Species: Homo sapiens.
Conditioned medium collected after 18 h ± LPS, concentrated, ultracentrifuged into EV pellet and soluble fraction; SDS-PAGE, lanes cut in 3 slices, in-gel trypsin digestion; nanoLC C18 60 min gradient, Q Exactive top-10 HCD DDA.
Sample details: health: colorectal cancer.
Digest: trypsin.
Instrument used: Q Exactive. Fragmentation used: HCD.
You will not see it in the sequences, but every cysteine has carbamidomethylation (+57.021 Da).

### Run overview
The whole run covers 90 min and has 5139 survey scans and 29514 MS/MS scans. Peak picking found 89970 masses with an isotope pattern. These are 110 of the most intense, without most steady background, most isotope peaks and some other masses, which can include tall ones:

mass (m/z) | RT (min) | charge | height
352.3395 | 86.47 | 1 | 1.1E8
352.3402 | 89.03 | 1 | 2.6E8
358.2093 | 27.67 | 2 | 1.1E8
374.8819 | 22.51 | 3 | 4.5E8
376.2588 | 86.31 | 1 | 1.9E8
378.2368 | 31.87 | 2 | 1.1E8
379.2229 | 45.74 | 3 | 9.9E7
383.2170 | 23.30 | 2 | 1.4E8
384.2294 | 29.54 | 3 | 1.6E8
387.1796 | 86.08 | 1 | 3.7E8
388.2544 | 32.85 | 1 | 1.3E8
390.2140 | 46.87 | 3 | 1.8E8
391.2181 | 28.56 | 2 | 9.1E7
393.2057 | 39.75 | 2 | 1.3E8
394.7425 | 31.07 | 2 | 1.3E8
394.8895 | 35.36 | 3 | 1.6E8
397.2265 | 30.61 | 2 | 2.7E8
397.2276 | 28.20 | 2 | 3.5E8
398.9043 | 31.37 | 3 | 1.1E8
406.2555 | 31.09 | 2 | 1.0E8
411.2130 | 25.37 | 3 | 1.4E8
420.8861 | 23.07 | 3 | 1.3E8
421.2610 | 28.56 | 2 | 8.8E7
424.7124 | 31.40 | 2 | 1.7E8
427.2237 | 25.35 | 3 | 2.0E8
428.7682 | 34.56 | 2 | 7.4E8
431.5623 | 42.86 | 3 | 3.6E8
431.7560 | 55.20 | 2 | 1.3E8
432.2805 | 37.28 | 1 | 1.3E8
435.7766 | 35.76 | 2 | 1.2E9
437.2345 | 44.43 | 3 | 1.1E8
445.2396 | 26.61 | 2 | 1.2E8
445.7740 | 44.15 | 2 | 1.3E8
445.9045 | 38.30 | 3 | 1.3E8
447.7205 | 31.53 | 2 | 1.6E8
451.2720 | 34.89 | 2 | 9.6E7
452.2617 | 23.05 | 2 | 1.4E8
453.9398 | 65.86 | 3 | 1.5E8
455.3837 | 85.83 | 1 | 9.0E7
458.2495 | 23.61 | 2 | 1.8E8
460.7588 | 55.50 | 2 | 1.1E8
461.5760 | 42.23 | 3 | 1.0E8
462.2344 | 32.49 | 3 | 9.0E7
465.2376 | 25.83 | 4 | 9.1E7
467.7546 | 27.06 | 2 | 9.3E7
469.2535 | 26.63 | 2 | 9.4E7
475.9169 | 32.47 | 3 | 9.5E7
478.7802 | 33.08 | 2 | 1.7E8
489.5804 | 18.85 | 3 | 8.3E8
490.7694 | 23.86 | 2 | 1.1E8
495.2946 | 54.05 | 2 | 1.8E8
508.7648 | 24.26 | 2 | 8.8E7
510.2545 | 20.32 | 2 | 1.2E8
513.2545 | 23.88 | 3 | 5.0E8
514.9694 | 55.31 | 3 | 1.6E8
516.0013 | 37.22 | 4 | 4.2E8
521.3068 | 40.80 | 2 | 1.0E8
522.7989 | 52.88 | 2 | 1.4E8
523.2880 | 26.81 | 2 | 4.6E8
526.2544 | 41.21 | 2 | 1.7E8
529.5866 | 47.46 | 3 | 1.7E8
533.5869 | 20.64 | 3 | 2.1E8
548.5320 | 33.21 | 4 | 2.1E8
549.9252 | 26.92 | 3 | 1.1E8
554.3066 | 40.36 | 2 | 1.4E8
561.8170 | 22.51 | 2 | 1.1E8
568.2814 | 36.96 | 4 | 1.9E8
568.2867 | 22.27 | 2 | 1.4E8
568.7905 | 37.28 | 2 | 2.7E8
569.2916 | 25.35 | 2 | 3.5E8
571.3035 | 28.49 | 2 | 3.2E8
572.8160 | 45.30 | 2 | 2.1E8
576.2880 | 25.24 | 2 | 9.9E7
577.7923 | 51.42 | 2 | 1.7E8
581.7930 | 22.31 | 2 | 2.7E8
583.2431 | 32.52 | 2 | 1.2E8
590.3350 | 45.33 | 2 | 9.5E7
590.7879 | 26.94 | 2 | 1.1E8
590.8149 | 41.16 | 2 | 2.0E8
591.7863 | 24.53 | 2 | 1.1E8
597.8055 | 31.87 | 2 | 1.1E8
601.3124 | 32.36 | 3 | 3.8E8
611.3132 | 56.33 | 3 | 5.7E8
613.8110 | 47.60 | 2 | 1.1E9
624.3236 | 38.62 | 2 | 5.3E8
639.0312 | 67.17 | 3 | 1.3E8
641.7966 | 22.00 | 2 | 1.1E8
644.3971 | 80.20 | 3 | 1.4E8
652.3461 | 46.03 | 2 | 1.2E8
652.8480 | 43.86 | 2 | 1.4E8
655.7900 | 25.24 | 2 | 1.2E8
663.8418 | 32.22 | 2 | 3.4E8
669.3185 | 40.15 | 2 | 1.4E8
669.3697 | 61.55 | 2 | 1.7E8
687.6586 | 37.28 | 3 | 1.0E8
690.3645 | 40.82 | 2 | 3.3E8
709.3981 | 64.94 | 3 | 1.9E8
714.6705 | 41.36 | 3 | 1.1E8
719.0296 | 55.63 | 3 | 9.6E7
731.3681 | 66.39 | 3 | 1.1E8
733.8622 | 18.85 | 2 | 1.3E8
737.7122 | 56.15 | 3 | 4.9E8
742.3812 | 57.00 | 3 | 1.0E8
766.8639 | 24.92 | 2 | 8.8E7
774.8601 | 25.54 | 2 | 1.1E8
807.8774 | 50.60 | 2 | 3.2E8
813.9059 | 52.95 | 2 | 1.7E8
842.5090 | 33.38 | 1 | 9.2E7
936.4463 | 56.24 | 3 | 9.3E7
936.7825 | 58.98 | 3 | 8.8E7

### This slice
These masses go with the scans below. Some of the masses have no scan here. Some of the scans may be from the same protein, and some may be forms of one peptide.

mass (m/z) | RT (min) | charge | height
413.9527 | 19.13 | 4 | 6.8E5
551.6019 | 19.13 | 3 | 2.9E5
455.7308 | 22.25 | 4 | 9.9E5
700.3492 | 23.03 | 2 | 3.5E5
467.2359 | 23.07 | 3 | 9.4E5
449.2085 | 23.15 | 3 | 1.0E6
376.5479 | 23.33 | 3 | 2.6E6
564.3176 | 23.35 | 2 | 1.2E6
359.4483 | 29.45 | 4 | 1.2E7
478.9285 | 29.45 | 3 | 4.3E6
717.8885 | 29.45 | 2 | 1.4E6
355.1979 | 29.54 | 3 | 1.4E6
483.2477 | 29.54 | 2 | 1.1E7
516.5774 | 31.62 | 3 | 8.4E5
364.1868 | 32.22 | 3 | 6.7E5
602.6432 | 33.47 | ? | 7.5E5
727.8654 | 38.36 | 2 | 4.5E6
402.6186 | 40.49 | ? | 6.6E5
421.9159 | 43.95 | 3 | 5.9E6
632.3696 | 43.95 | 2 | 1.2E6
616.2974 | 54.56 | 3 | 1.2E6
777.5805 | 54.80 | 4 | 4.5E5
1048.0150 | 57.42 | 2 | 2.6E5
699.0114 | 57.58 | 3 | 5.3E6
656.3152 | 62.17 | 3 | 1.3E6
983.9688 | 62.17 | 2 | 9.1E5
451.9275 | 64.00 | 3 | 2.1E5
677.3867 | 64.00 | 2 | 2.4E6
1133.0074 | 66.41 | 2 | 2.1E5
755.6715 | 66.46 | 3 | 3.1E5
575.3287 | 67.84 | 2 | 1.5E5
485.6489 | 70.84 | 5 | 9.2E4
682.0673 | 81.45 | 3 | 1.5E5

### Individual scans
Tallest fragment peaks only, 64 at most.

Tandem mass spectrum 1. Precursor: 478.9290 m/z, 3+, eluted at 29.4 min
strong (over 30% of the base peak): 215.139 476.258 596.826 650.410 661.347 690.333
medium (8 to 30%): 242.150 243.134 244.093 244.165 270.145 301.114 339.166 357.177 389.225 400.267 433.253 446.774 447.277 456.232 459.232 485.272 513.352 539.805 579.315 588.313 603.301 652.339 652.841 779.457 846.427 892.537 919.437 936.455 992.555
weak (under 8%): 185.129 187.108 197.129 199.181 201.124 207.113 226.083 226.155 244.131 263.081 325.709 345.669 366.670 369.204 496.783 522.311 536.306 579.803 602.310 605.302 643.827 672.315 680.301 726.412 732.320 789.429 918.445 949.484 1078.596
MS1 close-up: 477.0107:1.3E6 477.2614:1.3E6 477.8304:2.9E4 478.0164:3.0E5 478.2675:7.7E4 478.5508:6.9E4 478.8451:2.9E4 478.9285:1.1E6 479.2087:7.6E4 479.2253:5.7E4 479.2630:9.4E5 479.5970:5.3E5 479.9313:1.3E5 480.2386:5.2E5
Best hit: LENGELEHIRPK (confidence 0.99)
Source protein: Platelet-activating factor acetylhydrolase IB subunit alpha1 (PAFAH1B3, Q15102)
Peak assignments: {"y10++": 596.826, "a2": 215.139, "y11++": 661.347, "y5": 650.410, "y11-H2O++ isotope": 652.841, "y11-H2O++": 652.339, "y6": 779.457, "y9++": 539.805, "y10-NH3++": 588.313, "y7": 892.537, "y3": 400.267, "b2": 243.134, "y4": 513.352, "internal ENG": 301.114, "y2": 244.165, "internal EN": 244.093, "b3": 357.177, "y7++": 446.774, "b3-H2O": 339.166, "y5++": 325.709, "y9": 1078.596, "internal EN-H2O": 226.083, "y2-H2O": 226.155}

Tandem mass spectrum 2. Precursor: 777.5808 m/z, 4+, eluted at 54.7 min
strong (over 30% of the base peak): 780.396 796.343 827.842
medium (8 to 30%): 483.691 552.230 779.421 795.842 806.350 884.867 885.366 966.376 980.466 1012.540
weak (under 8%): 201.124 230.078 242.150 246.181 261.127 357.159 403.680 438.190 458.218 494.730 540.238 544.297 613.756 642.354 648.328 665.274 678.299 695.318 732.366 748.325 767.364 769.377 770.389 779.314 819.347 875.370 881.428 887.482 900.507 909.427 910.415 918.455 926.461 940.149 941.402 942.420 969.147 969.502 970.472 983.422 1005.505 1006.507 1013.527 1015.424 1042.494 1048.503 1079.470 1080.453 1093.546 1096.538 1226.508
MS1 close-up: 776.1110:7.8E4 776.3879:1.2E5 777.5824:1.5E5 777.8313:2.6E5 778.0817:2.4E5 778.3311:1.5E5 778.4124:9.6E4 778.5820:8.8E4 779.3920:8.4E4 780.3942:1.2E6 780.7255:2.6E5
Best hit: CPVTYGQCLM[Oxidation]LNPPNFCEM[Oxidation]DGQCKR (confidence 0.90)
Source protein: Antileukoproteinase (SLPI, P03973)
Peak assignments: {"y13++": 827.842, "y13-CH4SO++ isotope": 796.343, "y13-CH4SO++": 795.842, "y14++ isotope": 885.366, "b8": 966.376, "y13+++": 552.230, "b7": 806.350, "y14++": 884.867, "y12++": 779.314, "b9": 1079.470, "b3": 357.159, "y5": 648.328, "y15++": 941.402, "b10": 1226.508, "b6": 678.299}

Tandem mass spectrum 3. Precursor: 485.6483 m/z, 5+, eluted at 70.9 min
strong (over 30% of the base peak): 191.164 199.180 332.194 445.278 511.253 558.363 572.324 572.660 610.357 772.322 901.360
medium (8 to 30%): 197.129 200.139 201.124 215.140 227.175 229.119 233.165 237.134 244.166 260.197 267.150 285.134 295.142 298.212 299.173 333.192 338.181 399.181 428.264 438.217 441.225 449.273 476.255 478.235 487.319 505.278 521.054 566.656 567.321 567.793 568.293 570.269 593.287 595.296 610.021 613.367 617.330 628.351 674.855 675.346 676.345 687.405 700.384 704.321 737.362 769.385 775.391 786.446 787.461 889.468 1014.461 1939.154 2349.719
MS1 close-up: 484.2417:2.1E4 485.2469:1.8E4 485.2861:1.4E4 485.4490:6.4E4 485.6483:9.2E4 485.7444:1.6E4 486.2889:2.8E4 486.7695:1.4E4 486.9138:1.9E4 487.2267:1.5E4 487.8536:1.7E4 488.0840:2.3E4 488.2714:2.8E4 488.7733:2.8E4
Best hit: FHNPQIHFLVYAWDSTYRK as its M+2 isotope (confidence 0.99)
Source protein: Cadherin-1 (CDH1, P12830)
Peak assignments: {"b8++": 511.253, "y7++": 478.235, "y6": 769.385, "b9++ isotope": 568.293, "b10++": 617.330, "b3": 399.181, "b9++": 567.793, "y16+++": 675.346, "y9++": 595.296, "b2": 285.134, "b6": 737.362, "y4": 567.321}

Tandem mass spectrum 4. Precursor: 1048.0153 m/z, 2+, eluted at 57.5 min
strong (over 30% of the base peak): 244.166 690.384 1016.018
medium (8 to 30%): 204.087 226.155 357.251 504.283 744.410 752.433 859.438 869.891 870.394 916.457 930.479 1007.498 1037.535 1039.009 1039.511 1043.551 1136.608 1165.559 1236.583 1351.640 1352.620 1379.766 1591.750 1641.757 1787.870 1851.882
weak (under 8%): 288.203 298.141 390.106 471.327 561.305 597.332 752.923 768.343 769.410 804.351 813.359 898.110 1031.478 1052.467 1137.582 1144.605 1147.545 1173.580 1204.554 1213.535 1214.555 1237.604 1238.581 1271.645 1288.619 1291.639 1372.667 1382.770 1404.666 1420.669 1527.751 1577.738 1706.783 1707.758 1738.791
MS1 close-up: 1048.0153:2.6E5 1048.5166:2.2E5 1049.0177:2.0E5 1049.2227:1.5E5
Best hit: KFLDGNEM[Oxidation]TLADCNLLPK (confidence 0.99)
Source protein: Chloride intracellular channel protein 4 (CLIC4, Q9Y696)
Peak assignments: {"y2": 244.166, "parent-CH4SO++": 1016.018, "b16": 1851.882, "b4": 504.283, "parent-NH3++": 1039.511, "y2-H2O": 226.155, "y14": 1591.750, "b15++ isotope": 870.394, "b16-CH4SO": 1787.870, "b12": 1351.640, "y3": 357.251, "y8": 930.479, "y6": 744.410, "b10": 1165.559, "b15++": 869.891, "b11": 1236.583, "y7": 859.438, "y9": 1043.551, "parent-H2O++": 1039.009, "y14-CH4SO": 1527.751, "b15": 1738.791, "b9": 1052.467, "b5": 561.305, "y11": 1291.639, "b14++": 813.359, "b14-H2O++": 804.351, "y10": 1144.605, "y15": 1706.783, "y12": 1420.669, "b10-H2O": 1147.545, "internal DCN": 390.106}

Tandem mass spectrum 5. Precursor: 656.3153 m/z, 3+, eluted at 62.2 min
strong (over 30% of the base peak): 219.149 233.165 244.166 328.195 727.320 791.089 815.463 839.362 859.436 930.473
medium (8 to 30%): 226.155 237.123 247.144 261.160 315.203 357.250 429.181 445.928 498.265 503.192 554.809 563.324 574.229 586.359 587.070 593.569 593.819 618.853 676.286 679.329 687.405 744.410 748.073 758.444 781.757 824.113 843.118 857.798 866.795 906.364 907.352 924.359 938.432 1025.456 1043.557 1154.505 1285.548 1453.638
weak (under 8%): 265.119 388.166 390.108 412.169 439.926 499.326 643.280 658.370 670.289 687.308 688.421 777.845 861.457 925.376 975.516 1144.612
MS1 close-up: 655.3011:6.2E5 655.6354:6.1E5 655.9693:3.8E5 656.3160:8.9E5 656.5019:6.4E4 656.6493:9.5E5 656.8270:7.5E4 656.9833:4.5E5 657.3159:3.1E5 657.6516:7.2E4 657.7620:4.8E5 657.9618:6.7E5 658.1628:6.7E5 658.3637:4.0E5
Relative to scan 4, the neutral mass is about 128.09 Da lighter. The peaks in common include scan 4's y2, y3, y6, y7, y8, y9 and y10.
Best hit: FLDGNEM[Oxidation]TLADCNLLPK (confidence 0.99)
Source protein: Chloride intracellular channel protein 4 (CLIC4, Q9Y696)
Peak assignments: {"y2": 244.166, "y8": 930.473, "a2": 233.165, "y7": 859.436, "b2": 261.160, "b8-H2O": 906.364, "b8-NH3": 907.352, "y6": 744.410, "y2-H2O": 226.155, "y3": 357.250, "internal DCNL": 503.192, "y9": 1043.557, "internal DCN": 390.108, "internal CNL": 388.166, "y10": 1144.612}
Further peaks fit a co-eluting peptide: FVYTPAMESVCGYFHR (3+, m/z 655.30): b2 247.144, y5 679.329, y6 839.362, y7 938.432, y9 1154.505, y10 1285.548, y12 1453.638

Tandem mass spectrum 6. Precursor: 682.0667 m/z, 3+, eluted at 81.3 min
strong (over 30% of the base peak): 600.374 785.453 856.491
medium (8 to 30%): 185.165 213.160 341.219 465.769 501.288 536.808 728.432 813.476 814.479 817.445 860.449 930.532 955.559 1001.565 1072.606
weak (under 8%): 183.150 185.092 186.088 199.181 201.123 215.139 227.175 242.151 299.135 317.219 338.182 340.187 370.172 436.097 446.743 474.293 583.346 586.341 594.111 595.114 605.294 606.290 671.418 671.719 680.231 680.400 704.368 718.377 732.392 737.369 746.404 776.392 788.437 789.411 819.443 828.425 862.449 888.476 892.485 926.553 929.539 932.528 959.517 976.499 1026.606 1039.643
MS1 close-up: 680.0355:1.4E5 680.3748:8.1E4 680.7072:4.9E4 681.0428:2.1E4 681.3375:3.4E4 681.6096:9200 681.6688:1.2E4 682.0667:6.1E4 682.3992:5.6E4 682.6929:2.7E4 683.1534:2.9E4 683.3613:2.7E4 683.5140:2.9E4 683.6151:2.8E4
Best hit: VKSAFLLQNLLVGHPE[Methyl]HK (confidence 0.35); else none of these (confidence 0.65)
Source protein: Hsp70-binding protein 1 (HSPBP1, Q9NZL4), if the peptide is right
Peak assignments: {"y15-H2O++": 856.491, "y8": 930.532, "y7": 817.445, "y8++": 465.769, "y6": 718.377}

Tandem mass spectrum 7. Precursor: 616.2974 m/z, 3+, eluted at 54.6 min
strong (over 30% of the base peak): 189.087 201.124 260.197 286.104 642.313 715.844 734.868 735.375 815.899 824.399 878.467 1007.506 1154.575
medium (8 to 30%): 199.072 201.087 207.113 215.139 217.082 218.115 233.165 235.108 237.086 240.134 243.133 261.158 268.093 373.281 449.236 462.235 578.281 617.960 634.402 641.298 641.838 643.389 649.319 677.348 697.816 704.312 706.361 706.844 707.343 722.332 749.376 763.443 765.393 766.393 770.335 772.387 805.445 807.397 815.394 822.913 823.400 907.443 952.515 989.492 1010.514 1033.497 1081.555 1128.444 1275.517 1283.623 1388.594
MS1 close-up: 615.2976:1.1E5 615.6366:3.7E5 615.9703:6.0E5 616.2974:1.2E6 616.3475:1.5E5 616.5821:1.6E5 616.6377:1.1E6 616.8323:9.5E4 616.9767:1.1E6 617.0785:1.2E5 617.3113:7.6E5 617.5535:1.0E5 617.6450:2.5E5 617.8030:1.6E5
Best hit: DTSLFSDEFKVETSNK (confidence 0.99)
Source protein: Disintegrin and metalloproteinase domain-containing protein 10 (ADAM10, O14672)
Peak assignments: {"y12++": 715.844, "y14++": 815.899, "y11++": 642.313, "a2": 189.087, "b3-H2O": 286.104, "y13++": 772.387, "b2": 217.082, "b2-H2O": 199.072, "y6": 677.348, "y9": 1081.555, "y11": 1283.623, "y12-NH3++": 707.343, "y7": 805.445, "y5": 578.281, "y12-H2O++": 706.844, "y8": 952.515, "y14-NH3++": 807.397, "y4": 449.236, "y2": 261.158}

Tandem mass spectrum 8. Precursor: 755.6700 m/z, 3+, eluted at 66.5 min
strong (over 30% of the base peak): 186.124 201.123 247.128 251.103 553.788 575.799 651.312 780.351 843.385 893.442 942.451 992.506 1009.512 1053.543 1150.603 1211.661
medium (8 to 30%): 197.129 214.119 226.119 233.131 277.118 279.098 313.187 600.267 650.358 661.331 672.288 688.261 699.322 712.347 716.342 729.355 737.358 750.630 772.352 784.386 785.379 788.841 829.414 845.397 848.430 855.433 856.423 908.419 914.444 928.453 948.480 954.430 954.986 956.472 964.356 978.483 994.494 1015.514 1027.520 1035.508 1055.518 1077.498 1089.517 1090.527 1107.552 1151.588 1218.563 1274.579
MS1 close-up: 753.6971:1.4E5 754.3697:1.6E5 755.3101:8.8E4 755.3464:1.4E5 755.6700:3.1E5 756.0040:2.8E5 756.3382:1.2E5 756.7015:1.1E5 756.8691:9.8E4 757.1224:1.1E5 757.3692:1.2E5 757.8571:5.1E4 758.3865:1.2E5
Best hit: DKPSGDTAAVFEEGGDVDDLLD (confidence 0.90)
Source protein: X-ray repair cross-complementing protein 5 (XRCC5, P13010)
Peak assignments: {"b10": 942.451, "b9": 843.385, "y2": 247.128, "b11 isotope": 1090.527, "b11": 1089.517, "b12": 1218.563, "b2-H2O": 226.119, "a3": 313.187, "b6": 600.267, "b8": 772.352, "b16++": 788.841}

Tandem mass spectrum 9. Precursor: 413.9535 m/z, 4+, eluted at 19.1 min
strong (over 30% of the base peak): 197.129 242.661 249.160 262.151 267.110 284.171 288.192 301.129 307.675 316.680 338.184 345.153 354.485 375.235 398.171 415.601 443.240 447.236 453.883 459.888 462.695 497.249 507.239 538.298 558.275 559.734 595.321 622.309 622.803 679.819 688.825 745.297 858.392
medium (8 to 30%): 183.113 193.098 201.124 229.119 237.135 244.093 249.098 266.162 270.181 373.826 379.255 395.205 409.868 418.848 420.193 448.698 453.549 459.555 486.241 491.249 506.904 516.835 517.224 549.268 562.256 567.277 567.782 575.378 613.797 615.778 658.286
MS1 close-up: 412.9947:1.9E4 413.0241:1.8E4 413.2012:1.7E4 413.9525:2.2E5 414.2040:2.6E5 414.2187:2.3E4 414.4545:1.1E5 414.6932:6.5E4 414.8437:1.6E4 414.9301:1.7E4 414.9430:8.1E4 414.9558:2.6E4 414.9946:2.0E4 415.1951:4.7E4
Best hit: YLDQEKEDGKYHK (confidence 0.99)
Source protein: MIT domain-containing protein 1 (MITD1, Q8WV92)
Peak assignments: {"y11++": 688.825, "a2": 249.160, "y5++": 316.680, "y10-NH3++": 622.803, "y12+++": 497.249, "y11-H2O++": 679.819, "y9-H2O++": 558.275, "y10-H2O++": 622.309, "y2": 284.171, "y3": 447.236, "y11+++ isotope": 459.888, "y11+++": 459.555, "y2-H2O": 266.162, "y9++ isotope": 567.782, "y9++": 567.277}

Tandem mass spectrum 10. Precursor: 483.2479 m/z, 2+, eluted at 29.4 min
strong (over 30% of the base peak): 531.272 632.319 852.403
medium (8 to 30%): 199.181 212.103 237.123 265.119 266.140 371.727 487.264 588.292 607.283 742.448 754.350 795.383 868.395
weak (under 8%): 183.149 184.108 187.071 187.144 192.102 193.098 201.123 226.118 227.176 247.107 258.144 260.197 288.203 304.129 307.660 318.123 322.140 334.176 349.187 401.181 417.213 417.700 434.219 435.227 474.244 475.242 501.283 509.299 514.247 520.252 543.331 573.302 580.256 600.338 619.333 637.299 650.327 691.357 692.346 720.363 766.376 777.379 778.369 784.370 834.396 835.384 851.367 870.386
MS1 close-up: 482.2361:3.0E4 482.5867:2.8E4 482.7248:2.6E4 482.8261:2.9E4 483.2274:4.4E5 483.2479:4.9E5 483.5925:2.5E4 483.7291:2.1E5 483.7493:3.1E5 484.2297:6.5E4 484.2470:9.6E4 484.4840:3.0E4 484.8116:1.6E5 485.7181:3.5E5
Best hit: LGYTPVCR (confidence 0.99)
Source protein: Platelet-activating factor acetylhydrolase IB subunit alpha1 (PAFAH1B3, Q15102)
Peak assignments: {"y4": 531.272, "y7": 852.403, "y5": 632.319, "y6": 795.383, "y4++": 266.140, "internal YT": 265.119, "internal YT-CO": 237.123, "b4": 435.227, "b3": 334.176, "internal GYT": 322.140, "y7-H2O": 834.396, "y3": 434.219, "y4-NH3": 514.247, "internal GYT-H2O": 304.129, "y5-H2O++": 307.660, "parent-H2O++": 474.244, "internal YT-H2O": 247.107, "y6-H2O": 777.379, "b4-H2O": 417.213, "y2-NH3": 318.123, "y7-NH3": 835.384, "y7-H2O++": 417.700}

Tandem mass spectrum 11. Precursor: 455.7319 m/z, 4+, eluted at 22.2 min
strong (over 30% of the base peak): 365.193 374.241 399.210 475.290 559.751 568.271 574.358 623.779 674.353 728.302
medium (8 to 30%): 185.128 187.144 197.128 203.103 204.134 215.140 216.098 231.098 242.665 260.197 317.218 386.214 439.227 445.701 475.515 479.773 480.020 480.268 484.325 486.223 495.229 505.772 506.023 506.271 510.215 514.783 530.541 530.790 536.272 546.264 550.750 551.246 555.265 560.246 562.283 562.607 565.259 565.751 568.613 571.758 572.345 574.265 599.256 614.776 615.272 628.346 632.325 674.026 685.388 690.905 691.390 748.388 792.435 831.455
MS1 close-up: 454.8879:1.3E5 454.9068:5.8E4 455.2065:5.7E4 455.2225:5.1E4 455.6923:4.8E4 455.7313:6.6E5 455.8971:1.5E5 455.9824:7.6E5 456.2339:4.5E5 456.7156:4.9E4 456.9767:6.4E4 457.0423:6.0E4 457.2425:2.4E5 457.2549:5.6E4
Best hit: VGTNNHGHTAEQVTGGIK (confidence 0.90)
Source protein: Platelet-activating factor acetylhydrolase IB subunit alpha1 (PAFAH1B3, Q15102)
Peak assignments: {"y5": 475.290, "y4": 374.241, "b12++": 623.779, "b11++": 559.751, "y6": 574.358, "b11-NH3++": 551.246, "y7-NH3": 685.388, "b11-H2O++": 550.750, "b10++": 495.229, "internal TGG": 216.098, "b5": 486.223, "b12-NH3++": 615.272, "b12-H2O++": 614.776, "y3": 317.218, "y11-NH3++": 562.283, "y8": 831.455, "y2": 260.197}

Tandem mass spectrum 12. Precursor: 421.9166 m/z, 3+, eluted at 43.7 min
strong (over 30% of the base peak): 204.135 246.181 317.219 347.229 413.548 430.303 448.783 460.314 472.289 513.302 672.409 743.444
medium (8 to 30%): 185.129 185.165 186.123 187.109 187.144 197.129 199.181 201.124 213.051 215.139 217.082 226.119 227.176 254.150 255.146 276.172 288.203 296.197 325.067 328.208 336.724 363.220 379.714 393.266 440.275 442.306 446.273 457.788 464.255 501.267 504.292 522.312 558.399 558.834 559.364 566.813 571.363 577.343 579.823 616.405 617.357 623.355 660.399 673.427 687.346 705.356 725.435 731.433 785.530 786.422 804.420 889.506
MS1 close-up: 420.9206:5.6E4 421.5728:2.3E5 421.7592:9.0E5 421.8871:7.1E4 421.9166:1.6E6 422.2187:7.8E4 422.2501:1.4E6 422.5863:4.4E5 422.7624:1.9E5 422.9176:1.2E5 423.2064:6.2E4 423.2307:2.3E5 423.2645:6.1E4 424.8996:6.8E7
Best hit: FKVGTDGVITVK (confidence 0.99)
Source protein: Cadherin-1 (CDH1, P12830)
Peak assignments: {"y4": 460.314, "y3": 347.229, "y2": 246.181, "b7": 705.356, "y6": 616.405, "b2": 276.172, "b10-NH3++": 501.267, "y4-H2O": 442.306, "y7": 731.433, "b7-H2O": 687.346, "b8": 804.420, "y11++": 558.834, "y9": 889.506, "b8-H2O": 786.422}

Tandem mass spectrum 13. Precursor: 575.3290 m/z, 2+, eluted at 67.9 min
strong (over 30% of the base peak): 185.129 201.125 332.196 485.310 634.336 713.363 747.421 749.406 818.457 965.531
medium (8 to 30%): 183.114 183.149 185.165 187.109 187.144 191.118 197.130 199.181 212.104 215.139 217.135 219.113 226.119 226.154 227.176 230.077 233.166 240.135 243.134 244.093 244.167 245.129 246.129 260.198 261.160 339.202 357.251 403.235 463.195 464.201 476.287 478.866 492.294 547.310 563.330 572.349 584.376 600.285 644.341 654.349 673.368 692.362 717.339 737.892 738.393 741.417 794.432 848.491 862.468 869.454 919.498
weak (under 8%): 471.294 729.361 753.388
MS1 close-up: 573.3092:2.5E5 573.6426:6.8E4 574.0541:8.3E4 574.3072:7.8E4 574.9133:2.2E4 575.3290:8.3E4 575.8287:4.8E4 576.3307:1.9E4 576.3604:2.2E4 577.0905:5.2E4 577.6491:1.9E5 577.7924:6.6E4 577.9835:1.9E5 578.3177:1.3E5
Best hit: ALFAISCLVR (confidence 0.99)
Source protein: Hsp70-binding protein 1 (HSPBP1, Q9NZL4)
Peak assignments: {"y7": 818.457, "y5": 634.336, "y6": 747.421, "y8": 965.531, "b2": 185.129, "b3": 332.196, "b4": 403.235, "y4": 547.310}

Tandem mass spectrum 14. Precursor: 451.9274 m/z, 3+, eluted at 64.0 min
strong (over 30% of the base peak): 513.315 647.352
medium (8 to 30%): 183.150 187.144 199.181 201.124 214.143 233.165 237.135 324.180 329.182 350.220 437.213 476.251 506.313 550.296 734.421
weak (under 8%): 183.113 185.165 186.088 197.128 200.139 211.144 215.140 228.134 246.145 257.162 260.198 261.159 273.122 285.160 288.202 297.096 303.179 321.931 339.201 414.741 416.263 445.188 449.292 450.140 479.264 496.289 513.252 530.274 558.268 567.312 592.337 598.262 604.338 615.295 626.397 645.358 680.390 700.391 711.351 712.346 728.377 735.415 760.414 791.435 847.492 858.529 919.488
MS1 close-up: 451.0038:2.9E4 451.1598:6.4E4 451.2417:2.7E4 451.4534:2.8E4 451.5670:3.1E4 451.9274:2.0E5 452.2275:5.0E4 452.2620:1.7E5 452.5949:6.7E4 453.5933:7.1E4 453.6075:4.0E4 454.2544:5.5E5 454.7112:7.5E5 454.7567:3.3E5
Best hit: GLLGCNIIPLQR (confidence 0.99)
Source protein: 26S proteasome non-ATPase regulatory subunit 9 (PSMD9, O00233)
Peak assignments: {"y4": 513.315, "y4-NH3": 496.289, "y5": 626.397, "b7": 728.377, "y3": 416.263, "y4++": 257.162, "b6": 615.295, "b6-NH3": 598.262, "internal LGCN": 445.188, "b7-NH3": 711.351, "y10++": 592.337, "y2": 303.179}

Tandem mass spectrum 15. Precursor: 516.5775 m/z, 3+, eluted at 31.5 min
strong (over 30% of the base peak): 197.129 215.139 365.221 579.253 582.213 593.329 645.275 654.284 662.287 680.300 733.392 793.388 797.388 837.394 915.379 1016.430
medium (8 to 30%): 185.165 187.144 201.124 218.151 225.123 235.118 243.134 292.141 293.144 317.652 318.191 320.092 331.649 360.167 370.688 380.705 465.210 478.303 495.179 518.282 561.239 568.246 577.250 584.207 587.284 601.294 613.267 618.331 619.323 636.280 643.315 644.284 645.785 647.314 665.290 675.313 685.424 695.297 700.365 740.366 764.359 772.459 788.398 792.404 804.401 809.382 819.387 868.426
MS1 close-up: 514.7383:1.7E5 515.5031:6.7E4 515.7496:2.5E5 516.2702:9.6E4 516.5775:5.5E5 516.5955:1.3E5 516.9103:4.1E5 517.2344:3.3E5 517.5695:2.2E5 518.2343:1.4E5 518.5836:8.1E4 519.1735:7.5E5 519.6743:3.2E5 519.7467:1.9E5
Best hit: HPE[Methyl]SNTAGM[Oxidation]DIFAK (confidence 0.90)
Source protein: Chloride intracellular channel protein 4 (CLIC4, Q9Y696)
Peak assignments: {"y7": 797.388, "y7-CH4SO": 733.392, "b6": 680.300, "b5": 579.253, "b6-H2O": 662.287, "y5": 593.329, "y3": 365.221, "b2": 235.118, "b5-H2O": 561.239, "b6-H2O++": 331.649, "y6++": 370.688, "y8": 868.426, "y6": 740.366, "y2-NH3": 201.124, "b3-H2O": 360.167, "y4": 478.303, "b4": 465.210, "y2": 218.151, "internal GM[Oxidation]D": 320.092}

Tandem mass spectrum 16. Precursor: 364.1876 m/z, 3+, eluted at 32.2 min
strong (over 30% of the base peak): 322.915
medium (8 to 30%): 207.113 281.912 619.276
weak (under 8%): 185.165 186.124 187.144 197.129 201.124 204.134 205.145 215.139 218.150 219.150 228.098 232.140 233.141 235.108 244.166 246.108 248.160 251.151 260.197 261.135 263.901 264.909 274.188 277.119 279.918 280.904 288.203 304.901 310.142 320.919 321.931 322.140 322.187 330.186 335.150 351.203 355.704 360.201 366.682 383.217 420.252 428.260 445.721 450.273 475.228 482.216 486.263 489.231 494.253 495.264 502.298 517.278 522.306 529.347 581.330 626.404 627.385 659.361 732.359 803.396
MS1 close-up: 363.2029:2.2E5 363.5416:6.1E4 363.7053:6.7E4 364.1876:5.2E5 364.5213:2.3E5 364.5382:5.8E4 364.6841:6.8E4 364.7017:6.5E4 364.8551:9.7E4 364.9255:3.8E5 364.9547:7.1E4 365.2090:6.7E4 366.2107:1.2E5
Best hit: ISSALHFCR (confidence 0.90)
Source protein: Corrinoid adenosyltransferase MMAB (MMAB, Q96EY8)
Peak assignments: {"y4": 619.276, "y3": 482.216, "y4++": 310.142, "y5": 732.359, "b2": 201.124, "y8++": 489.231, "y6": 803.396, "y5++": 366.682, "y7++": 445.721, "y2": 335.150}

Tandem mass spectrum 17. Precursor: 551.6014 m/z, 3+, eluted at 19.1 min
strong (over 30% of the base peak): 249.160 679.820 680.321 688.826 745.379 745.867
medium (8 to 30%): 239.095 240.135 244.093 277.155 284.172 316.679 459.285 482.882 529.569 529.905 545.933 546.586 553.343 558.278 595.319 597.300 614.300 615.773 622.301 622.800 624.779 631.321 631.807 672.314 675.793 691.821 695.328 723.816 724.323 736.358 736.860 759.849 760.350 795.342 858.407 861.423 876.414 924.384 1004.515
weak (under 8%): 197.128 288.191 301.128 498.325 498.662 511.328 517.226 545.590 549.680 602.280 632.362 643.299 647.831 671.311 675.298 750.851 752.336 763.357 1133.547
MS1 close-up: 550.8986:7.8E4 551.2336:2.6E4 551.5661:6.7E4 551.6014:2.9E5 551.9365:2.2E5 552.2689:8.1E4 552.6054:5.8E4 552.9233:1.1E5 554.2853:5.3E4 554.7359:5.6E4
The same neutral mass as scan 9, in a different charge state and at about the same time. Recurring here: scan 9's y2, y5++ and y11++.
Best hit: YLDQEKEDGKYHK (confidence 0.99)
Source protein: MIT domain-containing protein 1 (MITD1, Q8WV92)
Peak assignments: {"y11++": 688.826, "a2": 249.160, "y11-NH3++": 680.321, "y11-H2O++": 679.820, "y12++": 745.379, "b6-NH3": 760.350, "parent-NH3+++": 545.933, "y10-NH3++": 622.800, "y10++": 631.321, "y12-NH3++": 736.860, "b2": 277.155, "y2": 284.172, "y8": 1004.515, "y7": 876.414, "internal DQ": 244.093, "y10-H2O++": 622.301, "y12-H2O++": 736.358, "y7-H2O": 858.407, "y5++": 316.679, "y9-H2O++": 558.278, "internal YH": 301.128, "y5": 632.362, "y9": 1133.547, "parent-H2O+++": 545.590}

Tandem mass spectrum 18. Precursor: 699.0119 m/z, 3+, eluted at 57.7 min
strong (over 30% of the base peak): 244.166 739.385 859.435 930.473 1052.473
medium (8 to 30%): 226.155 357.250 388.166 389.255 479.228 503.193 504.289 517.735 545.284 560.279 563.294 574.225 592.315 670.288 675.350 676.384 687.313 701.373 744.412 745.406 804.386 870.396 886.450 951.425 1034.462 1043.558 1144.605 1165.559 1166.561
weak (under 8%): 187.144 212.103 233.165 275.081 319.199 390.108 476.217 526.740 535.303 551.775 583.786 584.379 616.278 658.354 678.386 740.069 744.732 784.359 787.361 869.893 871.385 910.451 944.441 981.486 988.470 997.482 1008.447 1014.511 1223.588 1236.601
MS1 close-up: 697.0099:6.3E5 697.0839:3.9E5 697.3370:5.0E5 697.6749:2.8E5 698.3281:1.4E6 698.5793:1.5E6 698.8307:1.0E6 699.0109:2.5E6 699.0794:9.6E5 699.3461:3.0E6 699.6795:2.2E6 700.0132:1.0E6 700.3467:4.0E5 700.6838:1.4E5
The same neutral mass as scan 4, in a different charge state and at about the same time. The peaks in common include that scan's b15++, y2, y3, y6, y7, y8, y9 and y10.
Best hit: KFLDGNEM[Oxidation]TLADCNLLPK (confidence 0.99)
Source protein: Chloride intracellular channel protein 4 (CLIC4, Q9Y696)
Peak assignments: {"y8": 930.473, "y2": 244.166, "y7": 859.435, "b9": 1052.473, "b7": 804.386, "b9-H2O": 1034.462, "y6": 744.412, "y3": 357.250, "y9": 1043.558, "internal DCNL": 503.193, "b8": 951.425, "b10 isotope": 1166.561, "y10": 1144.605, "y2-H2O": 226.155, "b15++ isotope": 870.396, "b9-H2O++": 517.735, "internal CNL": 388.166, "b10": 1165.559, "b3": 389.255, "b6": 675.350, "b8++": 476.217, "b15++": 869.893, "internal DCN": 390.108, "b9++": 526.740, "b9-CH4SO": 988.470, "internal CN": 275.081, "b7-NH3": 787.361, "b11": 1236.601, "y5": 584.379}

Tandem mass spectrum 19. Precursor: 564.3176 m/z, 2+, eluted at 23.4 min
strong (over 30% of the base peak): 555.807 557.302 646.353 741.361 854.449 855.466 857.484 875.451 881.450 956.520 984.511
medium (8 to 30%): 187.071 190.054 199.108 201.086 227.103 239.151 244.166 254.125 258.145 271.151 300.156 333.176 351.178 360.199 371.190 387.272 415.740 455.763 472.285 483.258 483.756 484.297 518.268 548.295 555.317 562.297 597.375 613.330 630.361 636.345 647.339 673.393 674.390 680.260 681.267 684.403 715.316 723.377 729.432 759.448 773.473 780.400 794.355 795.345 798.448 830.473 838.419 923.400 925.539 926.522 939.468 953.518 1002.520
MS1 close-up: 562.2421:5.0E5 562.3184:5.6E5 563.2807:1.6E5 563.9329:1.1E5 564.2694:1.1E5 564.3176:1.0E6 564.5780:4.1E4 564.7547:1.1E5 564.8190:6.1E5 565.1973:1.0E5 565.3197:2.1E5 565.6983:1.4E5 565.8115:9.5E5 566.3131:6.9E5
Best hit: NRQVNELVR (confidence 0.99)
Source protein: Platelet-activating factor acetylhydrolase IB subunit alpha1 (PAFAH1B3, Q15102)
Peak assignments: {"parent-NH3++": 555.807, "y7": 857.484, "b6": 741.361, "b7": 854.449, "b8": 953.518, "b6++": 371.190, "y3": 387.272, "y5": 630.361, "b2-NH3": 254.125, "parent-H2O++": 555.317, "y6": 729.432, "b2": 271.151, "y5-NH3": 613.330}

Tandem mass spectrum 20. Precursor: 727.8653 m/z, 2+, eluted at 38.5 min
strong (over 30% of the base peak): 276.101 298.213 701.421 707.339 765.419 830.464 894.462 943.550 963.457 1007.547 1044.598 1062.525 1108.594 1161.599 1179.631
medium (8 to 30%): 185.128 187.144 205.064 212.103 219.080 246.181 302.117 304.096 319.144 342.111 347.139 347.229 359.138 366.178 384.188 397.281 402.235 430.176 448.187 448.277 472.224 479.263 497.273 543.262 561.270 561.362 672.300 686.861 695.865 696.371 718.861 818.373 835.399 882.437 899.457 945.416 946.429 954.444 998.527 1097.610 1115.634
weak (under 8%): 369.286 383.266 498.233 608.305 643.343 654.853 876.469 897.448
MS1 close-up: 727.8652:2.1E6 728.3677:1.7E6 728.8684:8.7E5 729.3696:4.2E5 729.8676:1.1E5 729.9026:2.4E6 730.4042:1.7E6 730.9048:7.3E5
Best hit: CRMLERFVESK (confidence 0.35); else YENGAFQERALR as its M+1 isotope (confidence 0.05); else none of these (confidence 0.60)
Source protein: Zinc finger protein 799 (ZNF799, Q96GE5) (or a close relative), if the peptide is right
Peak assignments (top candidate): {"y7": 894.462, "y8": 1007.547, "y6": 765.419, "b3-H2O": 430.176, "b4-H2O": 543.262, "b3": 448.187, "parent-H2O++": 718.861, "b5-H2O": 672.300, "b4": 561.270, "y7-H2O": 876.469}

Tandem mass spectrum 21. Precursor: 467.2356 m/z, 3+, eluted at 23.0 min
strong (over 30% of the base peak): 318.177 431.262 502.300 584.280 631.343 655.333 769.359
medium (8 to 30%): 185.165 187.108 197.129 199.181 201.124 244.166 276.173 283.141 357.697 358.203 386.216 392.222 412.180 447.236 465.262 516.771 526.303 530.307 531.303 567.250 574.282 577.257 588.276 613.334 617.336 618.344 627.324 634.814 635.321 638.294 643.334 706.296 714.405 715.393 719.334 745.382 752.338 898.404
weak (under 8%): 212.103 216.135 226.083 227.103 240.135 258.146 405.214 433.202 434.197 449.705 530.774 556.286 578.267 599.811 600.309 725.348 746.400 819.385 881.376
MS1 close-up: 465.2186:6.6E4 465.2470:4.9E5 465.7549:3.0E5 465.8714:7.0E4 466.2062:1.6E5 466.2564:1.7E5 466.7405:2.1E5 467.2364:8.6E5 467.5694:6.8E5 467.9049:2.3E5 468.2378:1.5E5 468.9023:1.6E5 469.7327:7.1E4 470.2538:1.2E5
Best hit: NSRPEANEALE[Methyl]R (confidence 0.85); else none of these (confidence 0.15)
Source protein: Chloride intracellular channel protein 4 (CLIC4, Q9Y696)
Peak assignments: {"y3": 431.262, "y4": 502.300, "y2": 318.177, "b7": 769.359, "y5": 631.343, "b5": 584.280, "y11++": 643.334, "b8": 898.404, "y6": 745.382, "y11-NH3++": 634.814, "internal PEAN": 412.180, "b7-NH3": 752.338, "b6-NH3": 638.294, "y5-H2O": 613.334, "b5-NH3": 567.250, "b8-NH3": 881.376, "y10++ isotope": 600.309, "b8++": 449.705, "internal PE": 227.103, "y10++": 599.811, "y3++": 216.135, "a5": 556.286}

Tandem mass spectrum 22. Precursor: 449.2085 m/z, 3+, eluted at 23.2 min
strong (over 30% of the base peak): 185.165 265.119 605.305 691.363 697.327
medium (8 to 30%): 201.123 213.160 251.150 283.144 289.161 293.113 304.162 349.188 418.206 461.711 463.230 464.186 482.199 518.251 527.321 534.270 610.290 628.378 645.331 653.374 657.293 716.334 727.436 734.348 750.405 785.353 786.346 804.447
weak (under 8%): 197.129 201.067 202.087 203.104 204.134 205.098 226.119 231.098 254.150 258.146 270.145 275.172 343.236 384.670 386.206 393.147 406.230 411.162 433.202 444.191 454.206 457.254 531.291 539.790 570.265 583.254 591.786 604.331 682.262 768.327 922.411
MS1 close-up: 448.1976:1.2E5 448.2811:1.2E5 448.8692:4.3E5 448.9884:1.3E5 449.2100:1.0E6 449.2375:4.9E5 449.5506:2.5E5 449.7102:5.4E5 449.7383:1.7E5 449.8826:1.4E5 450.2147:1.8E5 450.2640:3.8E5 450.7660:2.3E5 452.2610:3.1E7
Best hit: IHFGDDKDNER (confidence 0.90)
Source protein: Paternally-expressed gene 3 protein (PEG3, Q9GZU2)
Peak assignments: {"y3": 418.206, "b2": 251.150, "y2": 304.162, "b5": 570.265}

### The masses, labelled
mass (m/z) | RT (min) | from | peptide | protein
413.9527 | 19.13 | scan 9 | YLDQEKEDGKYHK | MITD1
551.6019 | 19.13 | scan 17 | YLDQEKEDGKYHK | MITD1
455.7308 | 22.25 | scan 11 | VGTNNHGHTAEQVTGGIK | PAFAH1B3
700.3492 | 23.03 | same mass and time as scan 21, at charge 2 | NSRPEANEALE[Methyl]R | CLIC4
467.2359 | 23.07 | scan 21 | NSRPEANEALE[Methyl]R | CLIC4
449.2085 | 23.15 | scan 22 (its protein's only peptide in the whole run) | IHFGDDKDNER | PEG3 (rests on one peptide)
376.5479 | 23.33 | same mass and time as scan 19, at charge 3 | NRQVNELVR | PAFAH1B3
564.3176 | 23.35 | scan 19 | NRQVNELVR | PAFAH1B3
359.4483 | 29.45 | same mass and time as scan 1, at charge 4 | LENGELEHIRPK | PAFAH1B3
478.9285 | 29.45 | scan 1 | LENGELEHIRPK | PAFAH1B3
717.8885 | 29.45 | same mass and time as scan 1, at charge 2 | LENGELEHIRPK | PAFAH1B3
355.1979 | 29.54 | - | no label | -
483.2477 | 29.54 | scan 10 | LGYTPVCR | PAFAH1B3
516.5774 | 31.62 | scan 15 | HPE[Methyl]SNTAGM[Oxidation]DIFAK | CLIC4
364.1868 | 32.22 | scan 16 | ISSALHFCR | MMAB
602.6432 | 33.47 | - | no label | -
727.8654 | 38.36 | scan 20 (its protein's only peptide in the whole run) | CRMLERFVESK (only a guess) | ZNF799 (or a close relative), if the peptide is right (rests on one peptide)
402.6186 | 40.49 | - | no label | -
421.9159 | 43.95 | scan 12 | FKVGTDGVITVK | CDH1
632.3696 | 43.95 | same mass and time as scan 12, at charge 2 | FKVGTDGVITVK | CDH1
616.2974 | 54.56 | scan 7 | DTSLFSDEFKVETSNK | ADAM10
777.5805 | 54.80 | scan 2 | CPVTYGQCLM[Oxidation]LNPPNFCEM[Oxidation]DGQCKR | SLPI
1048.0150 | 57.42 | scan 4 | KFLDGNEM[Oxidation]TLADCNLLPK | CLIC4
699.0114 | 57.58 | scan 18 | KFLDGNEM[Oxidation]TLADCNLLPK | CLIC4
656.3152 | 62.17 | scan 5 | FLDGNEM[Oxidation]TLADCNLLPK | CLIC4
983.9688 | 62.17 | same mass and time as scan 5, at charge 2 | FLDGNEM[Oxidation]TLADCNLLPK | CLIC4
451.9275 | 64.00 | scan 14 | GLLGCNIIPLQR | PSMD9
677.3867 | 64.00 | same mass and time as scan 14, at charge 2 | GLLGCNIIPLQR | PSMD9
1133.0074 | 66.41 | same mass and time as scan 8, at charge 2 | DKPSGDTAAVFEEGGDVDDLLD | XRCC5
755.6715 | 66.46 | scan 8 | DKPSGDTAAVFEEGGDVDDLLD | XRCC5
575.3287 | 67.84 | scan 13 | ALFAISCLVR | HSPBP1
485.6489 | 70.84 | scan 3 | FHNPQIHFLVYAWDSTYRK as its M+2 isotope | CDH1
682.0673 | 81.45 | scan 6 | VKSAFLLQNLLVGHPE[Methyl]HK (only a guess) | HSPBP1, if the peptide is right

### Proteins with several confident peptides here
- Scans 1, 10, 11 and 19: 4 peptides of Platelet-activating factor acetylhydrolase IB subunit alpha1 (PAFAH1B3, Q15102). These scans cover residues 84-95, 101-118, 152-160 and 199-206 of its 231 residues.
- Scans 3 and 12: 2 peptides of Cadherin-1 (CDH1, P12830). These scans cover residues 75-86 and 91-109 of its 882 residues.
- Scans 4, 5, 15, 18 and 21: 4 peptides of Chloride intracellular channel protein 4 (CLIC4, Q9Y696). These scans cover residues 111-124, 131-142 and 177-194 of its 253 residues.